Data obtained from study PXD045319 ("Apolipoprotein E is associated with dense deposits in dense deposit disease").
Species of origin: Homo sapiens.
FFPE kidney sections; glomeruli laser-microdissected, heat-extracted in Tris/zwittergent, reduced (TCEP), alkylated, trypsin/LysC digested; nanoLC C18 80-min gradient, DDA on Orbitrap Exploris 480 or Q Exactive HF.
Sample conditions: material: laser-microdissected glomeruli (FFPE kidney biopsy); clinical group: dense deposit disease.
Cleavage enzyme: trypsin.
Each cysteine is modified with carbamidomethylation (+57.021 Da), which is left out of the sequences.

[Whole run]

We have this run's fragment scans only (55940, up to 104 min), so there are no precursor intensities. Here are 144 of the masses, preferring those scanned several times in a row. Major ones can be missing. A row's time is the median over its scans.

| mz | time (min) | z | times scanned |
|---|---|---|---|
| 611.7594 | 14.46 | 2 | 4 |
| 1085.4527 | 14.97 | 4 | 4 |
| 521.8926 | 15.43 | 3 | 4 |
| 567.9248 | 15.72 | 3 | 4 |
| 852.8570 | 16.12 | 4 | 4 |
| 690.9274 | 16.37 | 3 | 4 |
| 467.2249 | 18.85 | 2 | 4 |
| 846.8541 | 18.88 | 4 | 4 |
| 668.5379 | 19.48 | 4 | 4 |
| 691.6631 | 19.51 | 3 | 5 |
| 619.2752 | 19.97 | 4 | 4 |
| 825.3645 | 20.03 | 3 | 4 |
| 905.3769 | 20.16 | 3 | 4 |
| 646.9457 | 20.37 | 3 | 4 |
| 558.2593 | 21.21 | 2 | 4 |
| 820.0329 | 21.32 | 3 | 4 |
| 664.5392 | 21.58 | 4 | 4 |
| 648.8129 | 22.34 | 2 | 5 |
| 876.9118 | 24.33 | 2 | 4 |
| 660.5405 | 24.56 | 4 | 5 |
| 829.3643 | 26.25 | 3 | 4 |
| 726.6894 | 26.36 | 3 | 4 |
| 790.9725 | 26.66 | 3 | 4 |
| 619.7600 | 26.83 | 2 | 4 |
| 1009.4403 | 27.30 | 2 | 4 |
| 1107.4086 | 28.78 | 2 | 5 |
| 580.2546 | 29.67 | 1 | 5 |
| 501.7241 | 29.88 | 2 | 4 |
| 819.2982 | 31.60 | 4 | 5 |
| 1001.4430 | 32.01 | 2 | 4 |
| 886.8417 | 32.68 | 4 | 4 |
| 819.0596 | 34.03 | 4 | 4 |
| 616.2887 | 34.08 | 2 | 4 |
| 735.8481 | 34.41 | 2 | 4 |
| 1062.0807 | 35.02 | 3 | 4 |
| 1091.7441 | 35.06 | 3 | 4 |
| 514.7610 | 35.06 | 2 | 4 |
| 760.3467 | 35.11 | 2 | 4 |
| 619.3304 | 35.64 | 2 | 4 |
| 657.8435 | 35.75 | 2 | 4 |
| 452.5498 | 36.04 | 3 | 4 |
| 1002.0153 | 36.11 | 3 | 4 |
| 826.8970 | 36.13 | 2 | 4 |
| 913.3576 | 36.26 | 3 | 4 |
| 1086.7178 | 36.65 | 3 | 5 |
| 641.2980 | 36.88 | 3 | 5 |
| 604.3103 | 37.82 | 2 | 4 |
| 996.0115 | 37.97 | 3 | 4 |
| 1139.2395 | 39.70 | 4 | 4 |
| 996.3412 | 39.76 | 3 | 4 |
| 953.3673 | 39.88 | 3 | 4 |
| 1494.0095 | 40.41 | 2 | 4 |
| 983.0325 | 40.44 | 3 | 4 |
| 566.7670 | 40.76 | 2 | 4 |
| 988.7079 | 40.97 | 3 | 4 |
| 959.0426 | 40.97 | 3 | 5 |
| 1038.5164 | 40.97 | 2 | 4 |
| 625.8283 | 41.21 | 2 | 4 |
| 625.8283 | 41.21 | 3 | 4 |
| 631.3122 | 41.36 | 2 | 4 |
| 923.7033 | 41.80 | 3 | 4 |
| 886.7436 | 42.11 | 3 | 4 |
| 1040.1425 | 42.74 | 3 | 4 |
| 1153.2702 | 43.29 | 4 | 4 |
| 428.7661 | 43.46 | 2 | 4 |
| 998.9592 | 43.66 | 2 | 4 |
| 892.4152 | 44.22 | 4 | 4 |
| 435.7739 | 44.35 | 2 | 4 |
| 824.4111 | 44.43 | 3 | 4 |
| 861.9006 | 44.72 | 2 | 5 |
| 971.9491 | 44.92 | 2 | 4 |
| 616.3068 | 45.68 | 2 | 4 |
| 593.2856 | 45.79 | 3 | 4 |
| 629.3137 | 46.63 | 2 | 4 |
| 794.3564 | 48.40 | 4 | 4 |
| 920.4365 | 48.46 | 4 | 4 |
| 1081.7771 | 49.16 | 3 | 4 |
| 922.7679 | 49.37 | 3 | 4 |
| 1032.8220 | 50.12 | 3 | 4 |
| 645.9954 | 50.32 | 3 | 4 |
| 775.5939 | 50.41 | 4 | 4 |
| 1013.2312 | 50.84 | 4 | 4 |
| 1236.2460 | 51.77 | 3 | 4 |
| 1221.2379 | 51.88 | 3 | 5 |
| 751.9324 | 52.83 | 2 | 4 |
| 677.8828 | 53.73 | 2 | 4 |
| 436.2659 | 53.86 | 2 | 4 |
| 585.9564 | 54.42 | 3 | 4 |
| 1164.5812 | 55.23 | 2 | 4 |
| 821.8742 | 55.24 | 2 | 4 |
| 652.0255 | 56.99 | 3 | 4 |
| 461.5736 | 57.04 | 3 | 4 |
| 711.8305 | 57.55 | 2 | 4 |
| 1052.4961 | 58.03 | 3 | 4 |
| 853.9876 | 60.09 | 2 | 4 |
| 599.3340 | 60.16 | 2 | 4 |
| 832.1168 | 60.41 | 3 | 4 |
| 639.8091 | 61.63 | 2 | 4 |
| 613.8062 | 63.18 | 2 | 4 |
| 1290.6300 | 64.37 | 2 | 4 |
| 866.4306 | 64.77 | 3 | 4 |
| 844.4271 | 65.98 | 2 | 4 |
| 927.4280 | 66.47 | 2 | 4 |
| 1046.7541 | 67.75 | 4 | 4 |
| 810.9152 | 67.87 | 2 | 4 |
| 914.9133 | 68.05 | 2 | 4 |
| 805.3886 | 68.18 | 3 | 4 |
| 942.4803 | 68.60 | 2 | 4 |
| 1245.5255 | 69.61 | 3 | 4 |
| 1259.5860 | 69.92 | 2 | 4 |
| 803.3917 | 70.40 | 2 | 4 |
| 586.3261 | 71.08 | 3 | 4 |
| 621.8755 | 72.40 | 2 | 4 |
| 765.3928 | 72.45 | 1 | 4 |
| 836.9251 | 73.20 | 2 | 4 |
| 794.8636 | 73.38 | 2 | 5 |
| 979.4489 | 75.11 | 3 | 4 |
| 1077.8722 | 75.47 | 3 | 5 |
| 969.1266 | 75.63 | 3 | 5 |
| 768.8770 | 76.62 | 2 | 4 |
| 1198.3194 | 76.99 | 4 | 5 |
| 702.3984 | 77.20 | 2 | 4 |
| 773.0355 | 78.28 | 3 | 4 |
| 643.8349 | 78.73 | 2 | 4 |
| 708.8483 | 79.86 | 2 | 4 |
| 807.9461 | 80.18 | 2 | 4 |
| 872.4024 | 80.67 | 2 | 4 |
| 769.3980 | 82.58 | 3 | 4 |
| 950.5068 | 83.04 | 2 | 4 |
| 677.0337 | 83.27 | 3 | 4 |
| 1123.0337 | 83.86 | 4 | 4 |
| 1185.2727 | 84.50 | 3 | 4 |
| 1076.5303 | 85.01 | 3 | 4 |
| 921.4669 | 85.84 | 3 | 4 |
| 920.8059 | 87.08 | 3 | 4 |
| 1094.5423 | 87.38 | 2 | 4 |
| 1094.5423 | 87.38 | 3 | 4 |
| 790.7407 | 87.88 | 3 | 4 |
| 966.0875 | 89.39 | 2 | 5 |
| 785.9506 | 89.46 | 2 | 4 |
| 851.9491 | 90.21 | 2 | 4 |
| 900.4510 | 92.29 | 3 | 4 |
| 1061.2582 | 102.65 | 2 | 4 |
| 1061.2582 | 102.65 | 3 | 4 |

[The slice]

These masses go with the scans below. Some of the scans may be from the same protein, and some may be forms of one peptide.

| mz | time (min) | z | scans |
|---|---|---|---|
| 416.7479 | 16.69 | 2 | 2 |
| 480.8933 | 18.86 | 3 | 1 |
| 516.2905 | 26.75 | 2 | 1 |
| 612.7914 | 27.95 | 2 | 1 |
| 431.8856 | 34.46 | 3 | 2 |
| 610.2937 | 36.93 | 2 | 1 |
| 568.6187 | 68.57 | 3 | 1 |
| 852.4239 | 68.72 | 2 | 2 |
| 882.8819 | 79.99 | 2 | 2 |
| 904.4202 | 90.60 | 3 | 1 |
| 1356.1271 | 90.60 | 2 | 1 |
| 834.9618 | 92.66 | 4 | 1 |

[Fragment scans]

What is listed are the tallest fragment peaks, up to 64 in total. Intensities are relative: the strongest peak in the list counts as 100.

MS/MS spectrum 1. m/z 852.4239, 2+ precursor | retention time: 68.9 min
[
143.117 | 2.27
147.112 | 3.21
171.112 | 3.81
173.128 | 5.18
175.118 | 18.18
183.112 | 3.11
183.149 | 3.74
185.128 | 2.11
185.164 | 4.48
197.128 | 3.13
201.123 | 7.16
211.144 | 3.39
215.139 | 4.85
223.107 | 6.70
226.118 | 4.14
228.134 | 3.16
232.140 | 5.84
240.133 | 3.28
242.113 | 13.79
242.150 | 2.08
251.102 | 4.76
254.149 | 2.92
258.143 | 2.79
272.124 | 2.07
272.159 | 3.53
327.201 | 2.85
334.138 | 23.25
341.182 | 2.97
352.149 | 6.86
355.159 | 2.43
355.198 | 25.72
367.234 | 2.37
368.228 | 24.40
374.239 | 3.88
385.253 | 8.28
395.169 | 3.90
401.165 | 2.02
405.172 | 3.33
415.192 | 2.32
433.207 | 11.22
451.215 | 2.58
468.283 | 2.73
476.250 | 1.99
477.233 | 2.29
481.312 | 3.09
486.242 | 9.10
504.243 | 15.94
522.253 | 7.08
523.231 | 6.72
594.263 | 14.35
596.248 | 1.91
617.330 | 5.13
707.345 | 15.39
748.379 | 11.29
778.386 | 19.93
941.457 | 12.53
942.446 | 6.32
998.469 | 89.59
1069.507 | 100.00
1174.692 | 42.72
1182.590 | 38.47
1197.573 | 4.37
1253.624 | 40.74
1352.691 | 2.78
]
Ranking: {"SYTVAIAGYALAQM[Dioxidation]GR": "strong, 90%"}
Source protein: Complement C3 (C3, P01024)
Peak annotations: 175.12 = y1 | 232.14 = y2 | 395.17 = y3 | 523.23 = y4 | 594.26 = y5 | 707.35 = y6 | 778.39 = y7 | 998.47 = y9 | 1069.51 = y10 | 1182.59 = y11 | 1253.62 = y12 | 1352.69 = y13 | 251.10 = b2 | 352.15 = b3 | 451.22 = b4 | 522.25 = b5 | 334.14 = b3-H2O | 433.21 = b4-H2O | 504.24 = b5-H2O | 617.33 = b6-H2O | 223.11 = a2 | 143.12 = int VA-CO | 171.11 = int VA | 173.13 = int TV-CO | 183.11 = int TV-H2O | 185.13 = int AI | 201.12 = int TV | 242.15 = int IAG | 254.15 = int TVA-H2O | 272.16 = int TVA

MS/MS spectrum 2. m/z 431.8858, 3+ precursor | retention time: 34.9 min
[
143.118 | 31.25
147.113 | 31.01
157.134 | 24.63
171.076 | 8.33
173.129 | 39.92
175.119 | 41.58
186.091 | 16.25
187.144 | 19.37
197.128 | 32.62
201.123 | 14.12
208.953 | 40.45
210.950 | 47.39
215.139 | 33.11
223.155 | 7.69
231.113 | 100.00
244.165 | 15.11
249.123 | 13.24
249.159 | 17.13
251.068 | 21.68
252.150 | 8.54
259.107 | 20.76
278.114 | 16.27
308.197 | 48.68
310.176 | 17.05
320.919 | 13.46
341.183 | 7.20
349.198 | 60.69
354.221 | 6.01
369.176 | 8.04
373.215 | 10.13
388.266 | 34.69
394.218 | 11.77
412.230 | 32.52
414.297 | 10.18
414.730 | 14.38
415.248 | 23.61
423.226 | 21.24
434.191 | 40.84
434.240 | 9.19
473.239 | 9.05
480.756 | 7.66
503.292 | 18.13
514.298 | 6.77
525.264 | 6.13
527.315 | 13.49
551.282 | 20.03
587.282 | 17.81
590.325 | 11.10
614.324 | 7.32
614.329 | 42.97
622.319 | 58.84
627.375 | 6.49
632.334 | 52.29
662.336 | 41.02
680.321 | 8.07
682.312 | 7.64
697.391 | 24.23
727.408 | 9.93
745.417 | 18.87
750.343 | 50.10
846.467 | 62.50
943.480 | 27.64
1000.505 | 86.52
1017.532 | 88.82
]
Ranking: {"EFGNTLEDK[Methyl]AR": "strong, 85%"}
Source protein: Apolipoprotein C-I (APOC1, P02654)
Peak annotations: 175.12 = y1 | 388.27 = y3 | 503.29 = y4 | 252.15 = y4²⁺ | 632.33 = y5 | 745.42 = y6 | 373.22 = y6²⁺ | 846.47 = y7 | 480.76 = y8²⁺ | 1017.53 = y9 | 614.32 = y5-H2O | 727.41 = y6-H2O | 414.73 = y7-H2O²⁺ | 943.48 = y8-NH3 | 1000.51 = y9-NH3 | 259.11 = b2-H2O | 249.12 = a2

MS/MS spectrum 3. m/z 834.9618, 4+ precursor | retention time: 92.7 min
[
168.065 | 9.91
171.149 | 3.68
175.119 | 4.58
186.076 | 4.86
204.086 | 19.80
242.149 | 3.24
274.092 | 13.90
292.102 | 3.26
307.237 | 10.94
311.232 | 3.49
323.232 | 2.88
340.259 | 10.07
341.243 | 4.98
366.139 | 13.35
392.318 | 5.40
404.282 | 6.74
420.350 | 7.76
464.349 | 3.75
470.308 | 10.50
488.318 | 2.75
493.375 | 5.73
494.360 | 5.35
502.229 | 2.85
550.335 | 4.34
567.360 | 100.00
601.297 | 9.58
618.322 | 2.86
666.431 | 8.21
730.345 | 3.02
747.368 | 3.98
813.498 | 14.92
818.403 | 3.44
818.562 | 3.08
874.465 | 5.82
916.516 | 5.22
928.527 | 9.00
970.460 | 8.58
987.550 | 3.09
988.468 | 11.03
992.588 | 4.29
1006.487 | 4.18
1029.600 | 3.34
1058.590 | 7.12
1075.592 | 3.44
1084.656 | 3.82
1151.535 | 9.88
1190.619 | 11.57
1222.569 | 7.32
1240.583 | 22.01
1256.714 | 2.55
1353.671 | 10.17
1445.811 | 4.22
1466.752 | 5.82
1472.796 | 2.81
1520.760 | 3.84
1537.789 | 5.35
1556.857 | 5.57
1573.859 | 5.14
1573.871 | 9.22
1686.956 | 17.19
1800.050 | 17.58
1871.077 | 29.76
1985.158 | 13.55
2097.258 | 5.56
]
Ranking: {"QLYNVEATSYALLALLQLK[Methyl]DFDFVPPVVR": "strong, 85%"}
Source protein: Complement C3 (C3, P01024)
Peak annotations: 175.12 = y1 | 470.31 = y4 | 567.36 = y5 | 666.43 = y6 | 813.50 = y7 | 928.53 = y8 | 1075.59 = y9 | 1190.62 = y10 | 1445.81 = y12 | 1573.87 = y13 | 1686.96 = y14 | 1800.05 = y15 | 1871.08 = y16 | 992.59 = y17²⁺ | 2097.26 = y18 | 242.15 = b2 | 618.32 = b5 | 747.37 = b6 | 818.40 = b7 | 1006.49 = b9 | 1240.58 = b11 | 1353.67 = b12 | 1466.75 = b13 | 1537.79 = b14 | 550.34 = y5-NH3 | 1556.86 = y13-NH3 | 502.23 = b4-NH3 | 601.30 = b5-NH3 | 730.35 = b6-NH3 | 988.47 = b9-H2O | 1151.54 = b10-H2O | 1222.57 = b11-H2O | 1520.76 = b14-NH3

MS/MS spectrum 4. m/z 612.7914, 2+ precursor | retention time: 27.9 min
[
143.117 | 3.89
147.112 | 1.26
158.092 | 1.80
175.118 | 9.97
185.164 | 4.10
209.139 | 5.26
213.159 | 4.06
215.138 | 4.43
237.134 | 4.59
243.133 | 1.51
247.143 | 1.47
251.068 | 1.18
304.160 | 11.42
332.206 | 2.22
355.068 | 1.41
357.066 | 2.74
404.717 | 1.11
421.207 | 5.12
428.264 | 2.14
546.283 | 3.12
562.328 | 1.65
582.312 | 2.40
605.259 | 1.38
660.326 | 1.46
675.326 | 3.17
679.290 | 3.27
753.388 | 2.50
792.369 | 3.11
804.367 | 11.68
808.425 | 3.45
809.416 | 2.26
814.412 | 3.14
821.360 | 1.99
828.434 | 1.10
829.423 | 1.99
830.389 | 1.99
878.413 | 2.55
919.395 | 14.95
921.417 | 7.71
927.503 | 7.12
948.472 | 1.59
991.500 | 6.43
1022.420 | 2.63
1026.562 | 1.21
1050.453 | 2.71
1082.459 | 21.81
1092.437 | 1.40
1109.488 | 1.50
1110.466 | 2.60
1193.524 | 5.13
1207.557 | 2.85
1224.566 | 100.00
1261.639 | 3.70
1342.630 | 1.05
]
Ranking: {"K[Methyl]YDEELEER": "strong, 90%"}
Source protein: Transgelin (TAGLN, Q01995)
Peak annotations: 175.12 = y1 | 304.16 = y2 | 546.28 = y4 | 675.33 = y5 | 804.37 = y6 | 919.40 = y7 | 1082.46 = y8 | 421.21 = b3 | 679.29 = b5 | 792.37 = b6 | 921.42 = b7 | 1050.45 = b8 | 158.09 = y1-NH3 | 1224.57 = precursor

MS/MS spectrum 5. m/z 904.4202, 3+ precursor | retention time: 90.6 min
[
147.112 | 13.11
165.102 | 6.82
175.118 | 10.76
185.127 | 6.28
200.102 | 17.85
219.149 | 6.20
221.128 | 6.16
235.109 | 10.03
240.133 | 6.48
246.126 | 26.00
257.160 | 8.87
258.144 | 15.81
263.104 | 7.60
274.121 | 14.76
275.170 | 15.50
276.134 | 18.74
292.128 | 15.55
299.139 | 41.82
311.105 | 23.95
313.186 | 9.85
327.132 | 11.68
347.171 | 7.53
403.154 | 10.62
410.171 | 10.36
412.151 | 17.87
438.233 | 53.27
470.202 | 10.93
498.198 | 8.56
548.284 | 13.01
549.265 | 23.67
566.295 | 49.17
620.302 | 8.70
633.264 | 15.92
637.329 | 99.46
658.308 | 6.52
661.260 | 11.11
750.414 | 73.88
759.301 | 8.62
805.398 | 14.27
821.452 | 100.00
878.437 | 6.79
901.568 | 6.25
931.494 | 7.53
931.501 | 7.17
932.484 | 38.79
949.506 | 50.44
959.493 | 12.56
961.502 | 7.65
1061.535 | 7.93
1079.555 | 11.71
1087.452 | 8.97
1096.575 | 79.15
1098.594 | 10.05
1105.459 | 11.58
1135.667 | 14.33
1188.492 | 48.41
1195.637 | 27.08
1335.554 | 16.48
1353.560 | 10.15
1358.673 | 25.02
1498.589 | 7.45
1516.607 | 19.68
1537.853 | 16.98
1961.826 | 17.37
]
Ranking: {"YYGGGYGSTQATFM[Dioxidation]VFQALAQYQK": "strong, 90%"}
Source protein: Complement C3 (C3, P01024)
Peak annotations: 147.11 = y1 | 275.17 = y2 | 438.23 = y3 | 566.30 = y4 | 637.33 = y5 | 750.41 = y6 | 821.45 = y7 | 949.51 = y8 | 1096.58 = y9 | 1195.64 = y10 | 1358.67 = y11 | 327.13 = b2 | 498.20 = b5 | 661.26 = b6 | 1105.46 = b11 | 1353.56 = b13 | 1516.61 = b14 | 1961.83 = b18 | 257.16 = y2-H2O | 258.14 = y2-NH3 | 548.28 = y4-H2O | 549.27 = y4-NH3 | 620.30 = y5-NH3 | 932.48 = y8-NH3 | 1079.56 = y9-NH3 | 1087.45 = b11-H2O | 1188.49 = b12-H2O | 1335.55 = b13-H2O | 1498.59 = b14-H2O | 299.14 = a2 | 470.20 = a5 | 633.26 = a6 | 185.13 = int AL | 200.10 = int QA | 235.11 = int M[Dioxidation]V-CO | 263.10 = int M[Dioxidation]V | 276.13 = int FQ | 292.13 = int QY | 311.11 = int FM[Dioxidation] | 313.19 = int QAL | 347.17 = int FQA | 410.17 = int FM[Dioxidation]V | 412.15 = int TFM[Dioxidation]

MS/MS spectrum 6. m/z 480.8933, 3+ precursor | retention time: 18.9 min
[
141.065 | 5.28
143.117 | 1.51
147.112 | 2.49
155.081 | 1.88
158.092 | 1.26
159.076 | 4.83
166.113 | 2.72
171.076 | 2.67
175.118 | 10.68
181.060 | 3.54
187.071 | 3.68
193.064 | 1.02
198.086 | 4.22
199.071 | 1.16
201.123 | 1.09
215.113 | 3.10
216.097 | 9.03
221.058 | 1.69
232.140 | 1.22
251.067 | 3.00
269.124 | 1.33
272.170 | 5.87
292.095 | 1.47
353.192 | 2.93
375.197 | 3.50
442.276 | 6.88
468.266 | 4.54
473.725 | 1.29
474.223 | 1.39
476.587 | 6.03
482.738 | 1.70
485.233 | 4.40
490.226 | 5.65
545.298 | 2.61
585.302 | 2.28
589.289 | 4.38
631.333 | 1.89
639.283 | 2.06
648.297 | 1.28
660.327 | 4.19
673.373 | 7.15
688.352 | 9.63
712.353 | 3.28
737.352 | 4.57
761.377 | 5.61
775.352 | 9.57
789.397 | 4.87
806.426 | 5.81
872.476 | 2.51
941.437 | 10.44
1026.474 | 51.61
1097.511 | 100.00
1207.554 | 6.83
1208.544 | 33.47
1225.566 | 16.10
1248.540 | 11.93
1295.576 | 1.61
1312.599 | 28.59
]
Ranking: {"GASQAGM[Dioxidation]TGYGRPR": "strong, 90%"}
Source protein: Transgelin (TAGLN, Q01995)
Peak annotations: 175.12 = y1 | 272.17 = y2 | 353.19 = y6²⁺ | 806.43 = y7 | 485.23 = y8²⁺ | 1026.47 = y9 | 1097.51 = y10 | 1225.57 = y11 | 1312.60 = y12 | 216.10 = b3 | 158.09 = y1-NH3 | 468.27 = y4-NH3 | 631.33 = y5-NH3 | 688.35 = y6-NH3 | 789.40 = y7-NH3 | 1207.55 = y11-H2O | 1208.54 = y11-NH3 | 1295.58 = y12-NH3 | 198.09 = b3-H2O | 1248.54 = b13-H2O | 141.07 = int AS-H2O | 159.08 = int AS | 193.06 = int GM[Dioxidation]-CO | 221.06 = int GM[Dioxidation] | 292.10 = int AGM[Dioxidation]

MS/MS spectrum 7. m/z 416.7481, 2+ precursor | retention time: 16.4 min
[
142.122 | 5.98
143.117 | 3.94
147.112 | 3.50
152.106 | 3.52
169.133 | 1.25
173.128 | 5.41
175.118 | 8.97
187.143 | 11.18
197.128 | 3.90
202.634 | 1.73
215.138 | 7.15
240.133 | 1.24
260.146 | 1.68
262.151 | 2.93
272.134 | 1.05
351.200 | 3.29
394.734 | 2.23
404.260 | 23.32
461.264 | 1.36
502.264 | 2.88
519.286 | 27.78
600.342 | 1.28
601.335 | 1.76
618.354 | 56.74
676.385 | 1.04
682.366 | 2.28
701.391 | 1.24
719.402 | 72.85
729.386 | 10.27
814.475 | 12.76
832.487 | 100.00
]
Ranking: {"LTVDK[Methyl]SR": "strong, 90%"}
Source protein: Immunoglobulin gamma-1 heavy chain (P0DOX5) (or a close relative)
Peak annotations: 175.12 = y1 | 262.15 = y2 | 404.26 = y3 | 519.29 = y4 | 260.15 = y4²⁺ | 618.35 = y5 | 719.40 = y6 | 215.14 = b2 | 502.26 = y4-NH3 | 600.34 = y5-H2O | 701.39 = y6-H2O | 351.20 = y6-H2O²⁺ | 197.13 = b2-H2O | 187.14 = a2 | 832.49 = precursor

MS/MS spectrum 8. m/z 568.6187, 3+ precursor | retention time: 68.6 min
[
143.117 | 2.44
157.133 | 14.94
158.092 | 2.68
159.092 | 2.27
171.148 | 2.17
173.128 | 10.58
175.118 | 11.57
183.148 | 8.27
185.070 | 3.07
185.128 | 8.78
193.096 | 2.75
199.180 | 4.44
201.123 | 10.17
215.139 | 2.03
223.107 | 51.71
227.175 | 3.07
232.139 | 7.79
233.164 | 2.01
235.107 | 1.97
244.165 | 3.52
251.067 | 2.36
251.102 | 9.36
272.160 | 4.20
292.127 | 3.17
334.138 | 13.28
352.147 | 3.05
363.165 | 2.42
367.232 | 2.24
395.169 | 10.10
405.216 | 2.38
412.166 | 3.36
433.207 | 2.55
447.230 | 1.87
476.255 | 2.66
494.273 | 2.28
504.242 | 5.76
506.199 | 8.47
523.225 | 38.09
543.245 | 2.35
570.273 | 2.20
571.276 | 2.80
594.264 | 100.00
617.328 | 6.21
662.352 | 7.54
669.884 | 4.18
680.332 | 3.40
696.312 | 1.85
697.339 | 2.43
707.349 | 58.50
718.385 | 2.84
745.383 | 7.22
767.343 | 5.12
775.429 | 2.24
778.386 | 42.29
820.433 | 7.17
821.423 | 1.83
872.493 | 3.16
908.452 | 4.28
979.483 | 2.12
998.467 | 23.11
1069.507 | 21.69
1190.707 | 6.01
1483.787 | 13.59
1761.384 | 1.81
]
The same neutral mass as scan 1, at another charge and at about the same time. Shared peaks include that scan's y2, y3, y4, y5, y6, y7, y9 and y10.
Ranking: {"SYTVAIAGYALAQM[Dioxidation]GR": "strong, 90%"}
Source protein: Complement C3 (C3, P01024)
Peak annotations: 175.12 = y1 | 232.14 = y2 | 395.17 = y3 | 523.23 = y4 | 594.26 = y5 | 707.35 = y6 | 778.39 = y7 | 998.47 = y9 | 1069.51 = y10 | 251.10 = b2 | 352.15 = b3 | 158.09 = y1-NH3 | 506.20 = y4-NH3 | 334.14 = b3-H2O | 433.21 = b4-H2O | 504.24 = b5-H2O | 617.33 = b6-H2O | 745.38 = b8-H2O | 908.45 = b9-H2O | 979.48 = b10-H2O | 223.11 = a2 | 157.13 = int AI-CO | 173.13 = int TV-CO | 185.13 = int AI | 201.12 = int TV | 235.11 = int YA | 272.16 = int TVA | 292.13 = int AGY | 363.17 = int AGYA

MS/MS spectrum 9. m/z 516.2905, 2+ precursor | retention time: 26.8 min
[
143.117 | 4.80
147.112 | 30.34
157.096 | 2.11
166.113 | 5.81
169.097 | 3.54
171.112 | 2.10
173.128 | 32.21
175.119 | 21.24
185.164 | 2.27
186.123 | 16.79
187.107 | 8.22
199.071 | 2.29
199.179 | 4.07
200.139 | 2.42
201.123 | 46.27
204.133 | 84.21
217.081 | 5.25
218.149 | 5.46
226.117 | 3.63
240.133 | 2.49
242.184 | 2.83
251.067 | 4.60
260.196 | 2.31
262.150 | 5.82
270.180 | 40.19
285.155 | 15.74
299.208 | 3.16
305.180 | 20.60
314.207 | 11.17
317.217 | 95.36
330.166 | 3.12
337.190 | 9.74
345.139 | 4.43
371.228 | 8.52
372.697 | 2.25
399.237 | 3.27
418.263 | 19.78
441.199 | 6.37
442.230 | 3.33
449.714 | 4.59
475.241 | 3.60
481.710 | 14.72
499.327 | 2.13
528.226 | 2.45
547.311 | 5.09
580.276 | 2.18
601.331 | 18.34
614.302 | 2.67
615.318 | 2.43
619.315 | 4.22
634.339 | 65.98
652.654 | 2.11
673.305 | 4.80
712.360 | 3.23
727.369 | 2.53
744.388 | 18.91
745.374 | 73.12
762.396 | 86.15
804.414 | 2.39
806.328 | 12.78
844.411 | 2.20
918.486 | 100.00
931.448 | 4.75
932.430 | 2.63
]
Ranking: {"IK[Formyl]QSELSAK": "strong, 90%"}
Source protein: Apolipoprotein C-I (APOC1, P02654)
Peak annotations: 147.11 = y1 | 218.15 = y2 | 305.18 = y3 | 418.26 = y4 | 547.31 = y5 | 634.34 = y6 | 762.40 = y7 | 918.49 = y8 | 270.18 = b2 | 200.14 = y2-H2O | 201.12 = y2-NH3 | 744.39 = y7-H2O | 745.37 = y7-NH3 | 372.70 = y7-H2O²⁺ | 242.18 = a2 | 199.07 = int SE-H2O | 217.08 = int SE | 285.16 = int K[Formyl]Q | 330.17 = int SEL | 345.14 = int QSE

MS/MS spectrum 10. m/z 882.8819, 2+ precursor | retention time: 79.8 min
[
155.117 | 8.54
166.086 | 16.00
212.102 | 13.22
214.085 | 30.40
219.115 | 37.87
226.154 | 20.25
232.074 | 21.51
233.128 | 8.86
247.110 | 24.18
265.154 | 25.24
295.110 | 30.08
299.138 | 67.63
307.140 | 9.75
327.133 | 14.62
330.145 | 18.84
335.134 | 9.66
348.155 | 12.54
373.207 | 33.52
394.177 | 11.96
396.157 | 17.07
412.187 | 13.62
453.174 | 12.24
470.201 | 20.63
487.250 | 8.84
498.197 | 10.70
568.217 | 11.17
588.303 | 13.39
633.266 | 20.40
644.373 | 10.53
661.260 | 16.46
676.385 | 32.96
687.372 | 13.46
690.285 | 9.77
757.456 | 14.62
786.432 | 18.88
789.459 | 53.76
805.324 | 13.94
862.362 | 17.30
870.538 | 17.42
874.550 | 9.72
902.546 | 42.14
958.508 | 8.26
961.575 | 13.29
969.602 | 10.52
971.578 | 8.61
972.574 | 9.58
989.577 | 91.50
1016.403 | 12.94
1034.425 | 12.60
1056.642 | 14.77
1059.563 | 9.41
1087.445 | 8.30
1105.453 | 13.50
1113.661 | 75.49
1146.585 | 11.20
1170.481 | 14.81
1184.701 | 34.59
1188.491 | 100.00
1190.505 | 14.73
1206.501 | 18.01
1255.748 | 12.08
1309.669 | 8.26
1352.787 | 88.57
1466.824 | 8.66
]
Compared with scan 5, the neutral mass is about 946.49 Da lighter. Shared peaks include scan 5's b2, b5, b6 and b11. Moved by the same mass: that scan's y11 to 412.19 (y3 here).
Ranking: {"YYGGGYGSTQATFM[Oxidation]VF": "very strong, 99%"}
Source protein: Complement C3 (C3, P01024)
Peak annotations: 166.09 = y1 | 265.15 = y2 | 412.19 = y3 | 327.13 = b2 | 498.20 = b5 | 661.26 = b6 | 1034.43 = b10 | 1105.45 = b11 | 1206.50 = b12 | 394.18 = y3-H2O | 1016.40 = b10-H2O | 1087.45 = b11-H2O | 1188.49 = b12-H2O | 299.14 = a2 | 470.20 = a5 | 633.27 = a6 | 335.13 = int YGGG | 396.16 = int TFM[Oxidation]

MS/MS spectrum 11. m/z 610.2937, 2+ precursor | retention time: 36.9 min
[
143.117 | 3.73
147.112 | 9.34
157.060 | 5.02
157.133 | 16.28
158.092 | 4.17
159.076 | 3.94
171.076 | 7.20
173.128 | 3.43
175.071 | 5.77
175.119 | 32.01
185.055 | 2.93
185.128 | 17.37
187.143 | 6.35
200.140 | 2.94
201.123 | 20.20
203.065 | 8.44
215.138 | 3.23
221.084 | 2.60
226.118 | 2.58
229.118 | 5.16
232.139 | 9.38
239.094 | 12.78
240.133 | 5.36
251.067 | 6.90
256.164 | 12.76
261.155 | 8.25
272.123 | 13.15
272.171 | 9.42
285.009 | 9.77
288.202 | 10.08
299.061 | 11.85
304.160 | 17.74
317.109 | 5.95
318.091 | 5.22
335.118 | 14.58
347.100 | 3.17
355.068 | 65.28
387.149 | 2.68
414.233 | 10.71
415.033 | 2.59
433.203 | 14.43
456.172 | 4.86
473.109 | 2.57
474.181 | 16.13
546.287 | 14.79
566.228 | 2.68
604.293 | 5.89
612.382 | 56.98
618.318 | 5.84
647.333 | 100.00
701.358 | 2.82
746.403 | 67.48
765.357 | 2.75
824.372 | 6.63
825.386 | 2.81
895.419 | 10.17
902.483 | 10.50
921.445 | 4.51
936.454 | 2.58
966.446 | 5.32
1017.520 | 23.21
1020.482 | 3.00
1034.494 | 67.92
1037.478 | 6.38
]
Ranking: {"SDDK[Formyl]VTLEER": "strong, 90%"}
Source protein: Complement C3 (C3, P01024)
Peak annotations: 175.12 = y1 | 304.16 = y2 | 433.20 = y3 | 546.29 = y4 | 647.33 = y5 | 746.40 = y6 | 902.48 = y7 | 1017.52 = y8 | 203.07 = b2 | 318.09 = b3 | 474.18 = b4 | 158.09 = y1-NH3 | 185.06 = b2-H2O | 456.17 = b4-H2O | 175.07 = a2 | 387.15 = int DDK[Formyl]

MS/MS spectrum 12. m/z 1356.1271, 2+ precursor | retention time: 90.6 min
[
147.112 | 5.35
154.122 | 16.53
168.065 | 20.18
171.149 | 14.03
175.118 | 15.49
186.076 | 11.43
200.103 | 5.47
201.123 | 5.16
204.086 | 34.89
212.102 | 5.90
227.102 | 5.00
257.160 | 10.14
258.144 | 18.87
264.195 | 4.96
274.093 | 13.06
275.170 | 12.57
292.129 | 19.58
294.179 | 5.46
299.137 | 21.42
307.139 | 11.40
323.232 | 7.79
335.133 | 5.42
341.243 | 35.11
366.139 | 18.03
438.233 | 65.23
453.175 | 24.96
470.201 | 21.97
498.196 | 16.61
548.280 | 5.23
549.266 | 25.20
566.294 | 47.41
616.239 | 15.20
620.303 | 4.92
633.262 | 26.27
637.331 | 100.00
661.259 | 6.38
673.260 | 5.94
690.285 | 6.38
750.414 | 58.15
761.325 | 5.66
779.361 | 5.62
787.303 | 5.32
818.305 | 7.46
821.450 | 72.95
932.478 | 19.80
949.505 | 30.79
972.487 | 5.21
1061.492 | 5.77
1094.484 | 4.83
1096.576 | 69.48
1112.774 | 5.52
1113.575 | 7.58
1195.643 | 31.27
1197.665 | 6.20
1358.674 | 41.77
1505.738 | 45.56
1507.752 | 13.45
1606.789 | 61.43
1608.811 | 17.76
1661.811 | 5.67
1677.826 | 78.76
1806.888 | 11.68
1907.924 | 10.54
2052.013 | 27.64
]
The same neutral mass as scan 5, at another charge and at about the same time. The peaks in common include scan 5's y4, y5, y6, y7, y8, y9, y10 and y11.
Ranking: {"YYGGGYGSTQATFM[Dioxidation]VFQALAQYQK": "strong, 90%"}
Source protein: Complement C3 (C3, P01024)
Peak annotations: 147.11 = y1 | 275.17 = y2 | 438.23 = y3 | 566.29 = y4 | 637.33 = y5 | 750.41 = y6 | 821.45 = y7 | 949.51 = y8 | 1096.58 = y9 | 1195.64 = y10 | 1358.67 = y11 | 1505.74 = y12 | 1606.79 = y13 | 1677.83 = y14 | 498.20 = b5 | 661.26 = b6 | 257.16 = y2-H2O | 258.14 = y2-NH3 | 548.28 = y4-H2O | 549.27 = y4-NH3 | 620.30 = y5-NH3 | 932.48 = y8-NH3 | 787.30 = b8-H2O | 299.14 = a2 | 470.20 = a5 | 633.26 = a6 | 200.10 = int QA | 292.13 = int QY | 335.13 = int YGGG

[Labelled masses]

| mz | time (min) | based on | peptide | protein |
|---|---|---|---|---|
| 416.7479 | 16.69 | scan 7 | LTVDK[Methyl]SR | Immunoglobulin gamma-1 heavy chain (P0DOX5) (or a close relative) |
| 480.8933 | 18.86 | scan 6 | GASQAGM[Dioxidation]TGYGRPR | TAGLN |
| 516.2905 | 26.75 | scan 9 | IK[Formyl]QSELSAK | APOC1 |
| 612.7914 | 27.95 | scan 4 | K[Methyl]YDEELEER | TAGLN |
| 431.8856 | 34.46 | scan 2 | EFGNTLEDK[Methyl]AR | APOC1 |
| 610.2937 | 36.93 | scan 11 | SDDK[Formyl]VTLEER | C3 |
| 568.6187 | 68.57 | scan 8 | SYTVAIAGYALAQM[Dioxidation]GR | C3 |
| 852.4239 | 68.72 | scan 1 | SYTVAIAGYALAQM[Dioxidation]GR | C3 |
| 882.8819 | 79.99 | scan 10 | YYGGGYGSTQATFM[Oxidation]VF | C3 |
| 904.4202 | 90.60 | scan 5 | YYGGGYGSTQATFM[Dioxidation]VFQALAQYQK | C3 |
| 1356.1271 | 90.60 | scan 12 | YYGGGYGSTQATFM[Dioxidation]VFQALAQYQK | C3 |
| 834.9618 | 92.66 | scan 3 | QLYNVEATSYALLALLQLK[Methyl]DFDFVPPVVR | C3 |

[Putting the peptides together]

- Scans 1, 3, 5, 8, 10, 11 and 12: 5 peptides of Complement C3 (C3, P01024). These scans cover residues 1186-1201, 1226-1254, 1261-1284 and 1523-1532 of its 1663 residues.
- Scans 2 and 9: 2 peptides of Apolipoprotein C-I (APOC1, P02654). These scans cover residues 39-49 and 55-63 of its 83 residues.
- Scans 4 and 6: 2 peptides of Transgelin (TAGLN, Q01995). These scans cover residues 21-29 and 184-197 of its 201 residues.